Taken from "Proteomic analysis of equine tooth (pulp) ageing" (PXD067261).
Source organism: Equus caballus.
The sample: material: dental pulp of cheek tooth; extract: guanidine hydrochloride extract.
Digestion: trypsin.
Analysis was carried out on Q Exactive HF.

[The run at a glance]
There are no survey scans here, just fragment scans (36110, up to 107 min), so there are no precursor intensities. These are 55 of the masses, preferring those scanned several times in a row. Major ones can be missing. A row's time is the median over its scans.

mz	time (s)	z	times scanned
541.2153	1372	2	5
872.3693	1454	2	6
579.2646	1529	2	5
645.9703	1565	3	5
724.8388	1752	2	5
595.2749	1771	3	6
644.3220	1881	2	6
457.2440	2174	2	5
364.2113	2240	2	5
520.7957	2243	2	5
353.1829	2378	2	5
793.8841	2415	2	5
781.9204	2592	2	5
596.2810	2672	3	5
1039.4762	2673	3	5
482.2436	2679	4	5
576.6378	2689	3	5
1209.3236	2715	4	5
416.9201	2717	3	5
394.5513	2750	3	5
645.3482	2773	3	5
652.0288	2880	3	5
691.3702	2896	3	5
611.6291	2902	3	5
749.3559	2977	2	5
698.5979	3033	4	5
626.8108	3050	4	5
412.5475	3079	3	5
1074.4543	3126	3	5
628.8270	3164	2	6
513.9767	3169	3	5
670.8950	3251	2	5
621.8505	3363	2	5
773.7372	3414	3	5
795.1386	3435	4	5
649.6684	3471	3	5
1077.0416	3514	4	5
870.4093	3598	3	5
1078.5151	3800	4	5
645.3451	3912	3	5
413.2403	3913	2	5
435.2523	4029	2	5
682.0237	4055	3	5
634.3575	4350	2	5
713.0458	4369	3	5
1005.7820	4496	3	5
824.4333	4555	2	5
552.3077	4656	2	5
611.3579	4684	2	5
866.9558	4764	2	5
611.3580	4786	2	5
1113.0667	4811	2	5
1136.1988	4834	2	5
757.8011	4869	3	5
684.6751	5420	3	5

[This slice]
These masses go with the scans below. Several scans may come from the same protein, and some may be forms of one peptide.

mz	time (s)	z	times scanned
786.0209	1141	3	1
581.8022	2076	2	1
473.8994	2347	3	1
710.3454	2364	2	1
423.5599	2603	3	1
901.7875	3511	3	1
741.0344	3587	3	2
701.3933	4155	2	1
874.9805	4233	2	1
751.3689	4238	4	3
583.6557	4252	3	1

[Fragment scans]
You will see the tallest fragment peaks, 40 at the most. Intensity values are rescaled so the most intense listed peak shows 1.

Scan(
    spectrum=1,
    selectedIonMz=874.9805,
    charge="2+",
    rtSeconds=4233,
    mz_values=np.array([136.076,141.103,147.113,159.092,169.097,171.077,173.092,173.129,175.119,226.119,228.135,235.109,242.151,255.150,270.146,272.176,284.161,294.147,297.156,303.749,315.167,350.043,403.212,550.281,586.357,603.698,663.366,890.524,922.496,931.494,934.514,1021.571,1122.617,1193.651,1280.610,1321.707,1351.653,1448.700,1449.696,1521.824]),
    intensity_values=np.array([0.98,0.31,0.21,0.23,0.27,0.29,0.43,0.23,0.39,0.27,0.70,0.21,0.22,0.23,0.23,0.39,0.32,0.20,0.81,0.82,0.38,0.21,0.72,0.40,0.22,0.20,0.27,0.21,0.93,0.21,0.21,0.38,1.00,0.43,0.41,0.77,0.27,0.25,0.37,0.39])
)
What each peak is:
| m/z | ion |
|---|---|
| 175.119 | y1 |
| 228.135 | b2 |
| 297.156 | b3-H2O |
| 315.167 | b3 |
| 922.496 | y8 |
| 1021.571 | y9 |
| 1122.617 | y10 |
| 1193.651 | y11 |
| 1321.707 | y12 |
| 1521.824 | y14 |
Best candidate: VQSLQATVGTFESILR - 0.99
Likely also present: WLPAGC[Carbamidomethyl]ETAVLFPMR (2+), giving y3 403.212, y4 550.281, y5 663.366, y8 934.514, y11 1280.610, y12 1351.653, y13 1448.700

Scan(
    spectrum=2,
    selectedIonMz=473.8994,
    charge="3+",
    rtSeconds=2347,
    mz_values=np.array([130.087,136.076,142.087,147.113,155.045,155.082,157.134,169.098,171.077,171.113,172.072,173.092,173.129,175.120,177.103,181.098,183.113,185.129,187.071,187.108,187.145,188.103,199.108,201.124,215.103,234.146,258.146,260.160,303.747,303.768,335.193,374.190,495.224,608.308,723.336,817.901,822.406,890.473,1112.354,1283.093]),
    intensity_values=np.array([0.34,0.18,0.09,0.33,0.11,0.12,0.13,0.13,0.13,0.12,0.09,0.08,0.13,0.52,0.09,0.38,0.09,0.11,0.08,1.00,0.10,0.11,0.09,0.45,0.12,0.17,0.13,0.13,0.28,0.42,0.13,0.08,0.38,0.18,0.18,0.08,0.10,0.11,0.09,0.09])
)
What each peak is:
| m/z | ion |
|---|---|
| 130.087 | y1-NH3 |
| 147.113 | y1 |
| 155.045 | b2-NH3 |
| 172.072 | b2 |
| 234.146 | y2 |
| 335.193 | y3 |
| 495.224 | y4 |
| 608.308 | y5 |
| 723.336 | y6 |
| 822.406 | y7 |
Best candidate: GNPTVEVDLC[Carbamidomethyl]TSK - 0.99

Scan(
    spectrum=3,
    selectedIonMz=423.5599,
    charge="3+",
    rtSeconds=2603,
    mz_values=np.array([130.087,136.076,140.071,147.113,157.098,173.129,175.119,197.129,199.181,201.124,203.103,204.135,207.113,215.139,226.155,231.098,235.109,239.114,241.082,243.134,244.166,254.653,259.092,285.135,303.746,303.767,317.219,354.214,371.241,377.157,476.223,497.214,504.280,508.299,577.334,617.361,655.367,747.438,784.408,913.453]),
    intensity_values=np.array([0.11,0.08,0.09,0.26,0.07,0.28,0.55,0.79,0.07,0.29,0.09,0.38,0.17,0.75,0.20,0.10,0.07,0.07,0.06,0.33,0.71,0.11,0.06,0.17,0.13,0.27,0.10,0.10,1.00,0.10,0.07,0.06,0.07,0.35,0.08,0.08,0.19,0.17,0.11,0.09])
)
What each peak is:
| m/z | ion |
|---|---|
| 175.119 | y1 |
| 197.129 | int PV |
| 215.139 | a2 |
| 231.098 | int EE-CO |
| 241.082 | int EE-H2O |
| 243.134 | b2 |
| 254.653 | y4 2+ |
| 259.092 | int EE |
| 285.135 | int FH |
| 354.214 | y3-NH3 |
| 371.241 | y3 |
| 508.299 | y4 |
| 655.367 | y5 |
| 784.408 | y6 |
| 913.453 | y7 |
Best candidate: EILEEFHPVR - 0.99

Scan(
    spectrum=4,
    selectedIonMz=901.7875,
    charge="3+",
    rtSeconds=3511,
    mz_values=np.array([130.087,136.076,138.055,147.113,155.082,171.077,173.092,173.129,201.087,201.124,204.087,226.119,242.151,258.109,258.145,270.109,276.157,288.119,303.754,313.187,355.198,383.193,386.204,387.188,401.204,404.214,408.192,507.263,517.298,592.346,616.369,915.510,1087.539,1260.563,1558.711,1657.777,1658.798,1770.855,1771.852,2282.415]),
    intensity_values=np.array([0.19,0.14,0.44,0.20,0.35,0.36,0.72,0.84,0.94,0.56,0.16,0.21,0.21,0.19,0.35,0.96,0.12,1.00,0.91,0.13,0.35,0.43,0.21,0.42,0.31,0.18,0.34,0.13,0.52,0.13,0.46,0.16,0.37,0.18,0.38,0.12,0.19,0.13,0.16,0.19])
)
What each peak is:
| m/z | ion |
|---|---|
| 130.087 | y1-NH3 |
| 147.113 | y1 |
| 173.092 | a2 |
| 173.129 | int SL-CO |
| 201.087 | b2 |
| 201.124 | int SL |
| 226.119 | int QP |
| 242.151 | int LQ |
| 258.109 | int QE |
| 258.145 | y2-H2O |
| 270.109 | b3-H2O |
| 276.157 | y2 |
| 288.119 | b3 |
| 383.193 | b4-H2O |
| 386.204 | y3-H2O |
| 387.188 | y3-NH3 |
| 401.204 | b4 |
| 404.214 | y3 |
| 507.263 | y9-NH3 2+ |
| 517.298 | y4 |
| 616.369 | y5 |
| 915.510 | y8 |
| 1087.539 | y19 2+ |
Best candidate: AESLQPQEDAVFRNSDALDVLQEK with an M+1 precursor - 0.90

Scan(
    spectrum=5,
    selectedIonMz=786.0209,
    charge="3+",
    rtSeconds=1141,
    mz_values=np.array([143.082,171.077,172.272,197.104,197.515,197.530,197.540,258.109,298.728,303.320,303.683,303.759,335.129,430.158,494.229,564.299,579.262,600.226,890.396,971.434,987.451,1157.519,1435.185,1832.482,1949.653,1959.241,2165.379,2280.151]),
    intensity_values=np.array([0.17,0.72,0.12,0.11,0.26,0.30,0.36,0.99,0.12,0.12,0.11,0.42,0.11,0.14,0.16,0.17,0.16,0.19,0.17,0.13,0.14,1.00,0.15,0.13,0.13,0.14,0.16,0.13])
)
What each peak is:
| m/z | ion |
|---|---|
| 579.262 | b10 2+ |
| 890.396 | y17 2+ |
| 1157.519 | b10 |
Best candidate: RAC[Carbamidomethyl]TSPPC[Carbamidomethyl]VQSPAGPGDQC[Carbamidomethyl]PGR with an M+1 precursor - 0.60; something unlisted - 0.40

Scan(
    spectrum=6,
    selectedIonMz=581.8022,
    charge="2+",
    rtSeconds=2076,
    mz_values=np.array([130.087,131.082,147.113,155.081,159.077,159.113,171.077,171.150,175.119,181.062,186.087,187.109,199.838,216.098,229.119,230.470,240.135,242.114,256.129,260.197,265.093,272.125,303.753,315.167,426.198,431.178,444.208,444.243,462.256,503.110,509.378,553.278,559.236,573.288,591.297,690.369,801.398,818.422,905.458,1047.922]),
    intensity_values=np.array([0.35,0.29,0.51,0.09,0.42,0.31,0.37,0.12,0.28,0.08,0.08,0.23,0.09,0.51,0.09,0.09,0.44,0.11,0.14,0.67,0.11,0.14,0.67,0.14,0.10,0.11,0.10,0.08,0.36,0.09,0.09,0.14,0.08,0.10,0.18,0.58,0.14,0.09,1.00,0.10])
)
What each peak is:
| m/z | ion |
|---|---|
| 130.087 | y1-NH3 |
| 131.082 | a2 |
| 147.113 | y1 |
| 159.077 | b2 |
| 159.113 | int SV-CO |
| 187.109 | int SV |
| 216.098 | int SQ |
| 229.119 | int VE |
| 240.135 | b3-H2O |
| 260.197 | y2 |
| 315.167 | int VSQ |
| 431.178 | int VESD |
| 444.208 | int SQVE |
| 444.243 | y4-H2O |
| 462.256 | y4 |
| 573.288 | precursor-NH3 2+ |
| 591.297 | y5 |
| 690.369 | y6 |
| 801.398 | y7-NH3 |
| 818.422 | y7 |
| 905.458 | y8 |
Best candidate: ASVSQVESDLK - 0.99

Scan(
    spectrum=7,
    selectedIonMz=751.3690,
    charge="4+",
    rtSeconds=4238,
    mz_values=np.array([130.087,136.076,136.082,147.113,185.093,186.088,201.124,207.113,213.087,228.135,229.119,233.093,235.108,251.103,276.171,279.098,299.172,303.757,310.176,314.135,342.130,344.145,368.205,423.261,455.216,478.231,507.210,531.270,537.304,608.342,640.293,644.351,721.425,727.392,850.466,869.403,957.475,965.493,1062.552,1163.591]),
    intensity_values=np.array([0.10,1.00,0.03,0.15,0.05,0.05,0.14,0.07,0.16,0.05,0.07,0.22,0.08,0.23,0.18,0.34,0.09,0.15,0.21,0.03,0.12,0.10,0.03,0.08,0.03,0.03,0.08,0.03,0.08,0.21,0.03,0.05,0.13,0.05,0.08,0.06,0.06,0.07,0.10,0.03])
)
What each peak is:
| m/z | ion |
|---|---|
| 130.087 | y1-NH3 |
| 136.076 | immonium Y |
| 147.113 | y1 |
| 185.093 | int SP |
| 186.088 | int AN |
| 201.124 | int DL-CO |
| 213.087 | int PD |
| 228.135 | int NL |
| 229.119 | int DL |
| 251.103 | a2 |
| 276.171 | int FK |
| 279.098 | b2 |
| 299.172 | int LAN |
| 310.176 | y2 |
| 314.135 | int TPD |
| 342.130 | int PDE |
| 344.145 | int DLD |
| 368.205 | int PNR |
| 423.261 | y3 |
| 455.216 | int PDEL |
| 478.231 | int DFKS |
| 507.210 | b4 |
| 531.270 | int PNRY |
| 537.304 | y4 |
| 608.342 | y5 |
| 640.293 | int PDELAN |
| 644.351 | int PNRYI |
| 721.425 | y6 |
| 850.466 | y7 |
| 869.403 | b7 |
| 965.493 | y8 |
| 1062.552 | y9 |
| 1163.591 | y10 |
Best candidate: YDLDFKSPDDPNRYITPDELANLYK - 0.99

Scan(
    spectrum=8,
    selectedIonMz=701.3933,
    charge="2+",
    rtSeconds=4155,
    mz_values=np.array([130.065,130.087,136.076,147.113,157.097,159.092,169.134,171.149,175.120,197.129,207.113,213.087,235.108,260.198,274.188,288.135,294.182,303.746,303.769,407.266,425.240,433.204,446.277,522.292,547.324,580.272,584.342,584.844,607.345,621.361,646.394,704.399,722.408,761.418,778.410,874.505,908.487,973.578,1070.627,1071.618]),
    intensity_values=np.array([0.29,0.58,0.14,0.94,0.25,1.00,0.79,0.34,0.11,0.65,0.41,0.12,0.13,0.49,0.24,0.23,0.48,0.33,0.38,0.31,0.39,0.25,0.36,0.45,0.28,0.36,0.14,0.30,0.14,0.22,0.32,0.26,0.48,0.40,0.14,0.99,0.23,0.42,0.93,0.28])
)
What each peak is:
| m/z | ion |
|---|---|
| 130.087 | y1-NH3 |
| 147.113 | y1 |
| 159.092 | immonium W |
| 169.134 | int PV-CO |
| 197.129 | int PV |
| 207.113 | a2 |
| 235.108 | b2 |
| 260.198 | y2 |
| 288.135 | int TW |
| 294.182 | int PPV |
| 407.266 | int PPVI |
| 425.240 | int PVID |
| 446.277 | y3 |
| 522.292 | int PPVID |
| 547.324 | y4 |
| 584.342 | y10 2+ |
| 621.361 | int PPVIDV |
| 646.394 | y5 |
| 761.418 | y6 |
| 874.505 | y7 |
| 973.578 | y8 |
| 1070.627 | y9 |
Best candidate: FSPPVIDVTWLK - 0.99

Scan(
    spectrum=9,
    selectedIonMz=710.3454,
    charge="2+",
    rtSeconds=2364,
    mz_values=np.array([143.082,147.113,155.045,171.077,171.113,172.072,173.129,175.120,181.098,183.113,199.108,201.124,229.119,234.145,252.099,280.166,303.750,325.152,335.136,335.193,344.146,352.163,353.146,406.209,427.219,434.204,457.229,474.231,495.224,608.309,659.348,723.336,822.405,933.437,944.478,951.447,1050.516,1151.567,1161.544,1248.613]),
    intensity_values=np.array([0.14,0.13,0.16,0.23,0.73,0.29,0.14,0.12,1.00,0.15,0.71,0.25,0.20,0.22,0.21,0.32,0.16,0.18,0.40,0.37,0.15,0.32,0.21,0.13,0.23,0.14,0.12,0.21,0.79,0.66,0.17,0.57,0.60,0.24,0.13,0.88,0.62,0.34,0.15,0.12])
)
Same neutral mass as scan 2, in a different charge state and at about the same time. Recurring here: scan 2's b2, y1, y2, y3, y4, y5, y6 and y7.
What each peak is:
| m/z | ion |
|---|---|
| 147.113 | y1 |
| 155.045 | b2-NH3 |
| 171.113 | int PT-CO |
| 172.072 | b2 |
| 173.129 | int TV-CO |
| 181.098 | int PT-H2O |
| 183.113 | int TV-H2O |
| 199.108 | int PT |
| 201.124 | int TV |
| 229.119 | int VE |
| 234.145 | y2 |
| 252.099 | b3-NH3 |
| 335.193 | y3 |
| 344.146 | int EVD |
| 352.163 | b4-H2O |
| 353.146 | b4-NH3 |
| 427.219 | int PTVE |
| 457.229 | int EVDL |
| 495.224 | y4 |
| 608.309 | y5 |
| 723.336 | y6 |
| 822.405 | y7 |
| 933.437 | y8-H2O |
| 951.447 | y8 |
| 1050.516 | y9 |
| 1151.567 | y10 |
| 1248.613 | y11 |
Best candidate: GNPTVEVDLC[Carbamidomethyl]TSK - 0.99

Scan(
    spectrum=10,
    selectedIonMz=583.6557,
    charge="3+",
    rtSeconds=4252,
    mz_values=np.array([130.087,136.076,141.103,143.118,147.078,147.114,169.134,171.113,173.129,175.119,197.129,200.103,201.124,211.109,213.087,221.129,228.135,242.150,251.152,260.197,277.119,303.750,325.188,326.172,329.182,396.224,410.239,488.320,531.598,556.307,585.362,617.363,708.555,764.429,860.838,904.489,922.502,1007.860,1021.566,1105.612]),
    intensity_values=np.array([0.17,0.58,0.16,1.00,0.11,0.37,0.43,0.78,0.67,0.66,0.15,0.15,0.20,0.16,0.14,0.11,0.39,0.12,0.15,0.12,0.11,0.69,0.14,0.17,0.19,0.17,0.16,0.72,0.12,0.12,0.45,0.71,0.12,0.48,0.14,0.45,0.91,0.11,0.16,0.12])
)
The same neutral mass as scan 1, at another charge and at about the same time. The peaks in common include scan 1's b2, y1, y8 and y9.
What each peak is:
| m/z | ion |
|---|---|
| 175.119 | y1 |
| 211.109 | b2-NH3 |
| 228.135 | b2 |
| 329.182 | int QSL |
| 410.239 | b4-H2O |
| 488.320 | y4 |
| 556.307 | b5 |
| 617.363 | y5 |
| 764.429 | y6 |
| 904.489 | y8-H2O |
| 922.502 | y8 |
| 1021.566 | y9 |
Best candidate: VQSLQATVGTFESILR - 0.99

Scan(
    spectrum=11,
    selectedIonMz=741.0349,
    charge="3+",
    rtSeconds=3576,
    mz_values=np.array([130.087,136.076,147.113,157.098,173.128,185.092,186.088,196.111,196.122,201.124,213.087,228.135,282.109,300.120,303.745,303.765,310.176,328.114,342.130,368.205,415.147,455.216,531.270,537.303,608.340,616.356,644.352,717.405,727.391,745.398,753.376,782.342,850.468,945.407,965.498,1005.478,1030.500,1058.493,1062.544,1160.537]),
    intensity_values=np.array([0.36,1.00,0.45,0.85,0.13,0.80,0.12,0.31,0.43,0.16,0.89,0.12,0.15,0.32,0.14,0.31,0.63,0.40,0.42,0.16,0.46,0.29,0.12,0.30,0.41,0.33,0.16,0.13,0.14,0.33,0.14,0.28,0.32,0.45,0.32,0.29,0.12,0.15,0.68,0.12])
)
Against scan 7, the neutral mass is about 781.36 Da lighter. Recurring here: scan 7's y1, y2, y4, y5, y7, y8 and y9.
What each peak is:
| m/z | ion |
|---|---|
| 130.087 | y1-NH3 |
| 136.076 | immonium Y |
| 147.113 | y1 |
| 157.098 | a2 |
| 185.092 | b2 |
| 186.088 | int AN |
| 213.087 | int PD |
| 228.135 | int NL |
| 282.109 | b3-H2O |
| 300.120 | b3 |
| 310.176 | y2 |
| 328.114 | int PDD |
| 342.130 | int PDE |
| 368.205 | int PNR |
| 415.147 | b4 |
| 455.216 | int PDEL |
| 531.270 | int PNRY |
| 537.303 | y4 |
| 608.340 | y5 |
| 644.352 | int PNRYI |
| 745.398 | int PNRYIT |
| 782.342 | b7 |
| 850.468 | y7 |
| 945.407 | b8 |
| 965.498 | y8 |
| 1030.500 | a9 |
| 1058.493 | b9 |
| 1062.544 | y9 |
Best candidate: SPDDPNRYITPDELANLYK - 0.99

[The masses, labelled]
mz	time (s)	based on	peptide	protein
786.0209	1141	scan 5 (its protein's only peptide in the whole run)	RAC[Carbamidomethyl]TSPPC[Carbamidomethyl]VQSPAGPGDQC[Carbamidomethyl]PGR with an M+1 precursor (uncertain)	ADAMTSL3, if the peptide is right (rests on one peptide)
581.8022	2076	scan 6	ASVSQVESDLK	CKAP4
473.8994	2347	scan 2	GNPTVEVDLC[Carbamidomethyl]TSK	ENO1
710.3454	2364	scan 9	GNPTVEVDLC[Carbamidomethyl]TSK	ENO1
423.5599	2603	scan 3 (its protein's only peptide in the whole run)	EILEEFHPVR	NDUFC2 (rests on one peptide)
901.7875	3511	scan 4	AESLQPQEDAVFRNSDALDVLQEK with an M+1 precursor	CKAP4
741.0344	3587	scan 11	SPDDPNRYITPDELANLYK	ENO1
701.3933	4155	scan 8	FSPPVIDVTWLK	HLA-DRA
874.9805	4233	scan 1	VQSLQATVGTFESILR	CKAP4
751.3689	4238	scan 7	YDLDFKSPDDPNRYITPDELANLYK	ENO1
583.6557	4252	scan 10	VQSLQATVGTFESILR	CKAP4

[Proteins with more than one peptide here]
- Scans 1, 4, 6 and 10: 3 peptides of Cytoskeleton associated protein 4 (CKAP4, F6VUR4). These scans cover residues 145-160, 365-388 and 525-535 of its 586 residues.
- Scans 2, 7, 9 and 11: 3 peptides of phosphopyruvate hydratase (ENO1, A0A3Q2IEM4). These scans cover residues 139-151 and 380-404 of its 557 residues.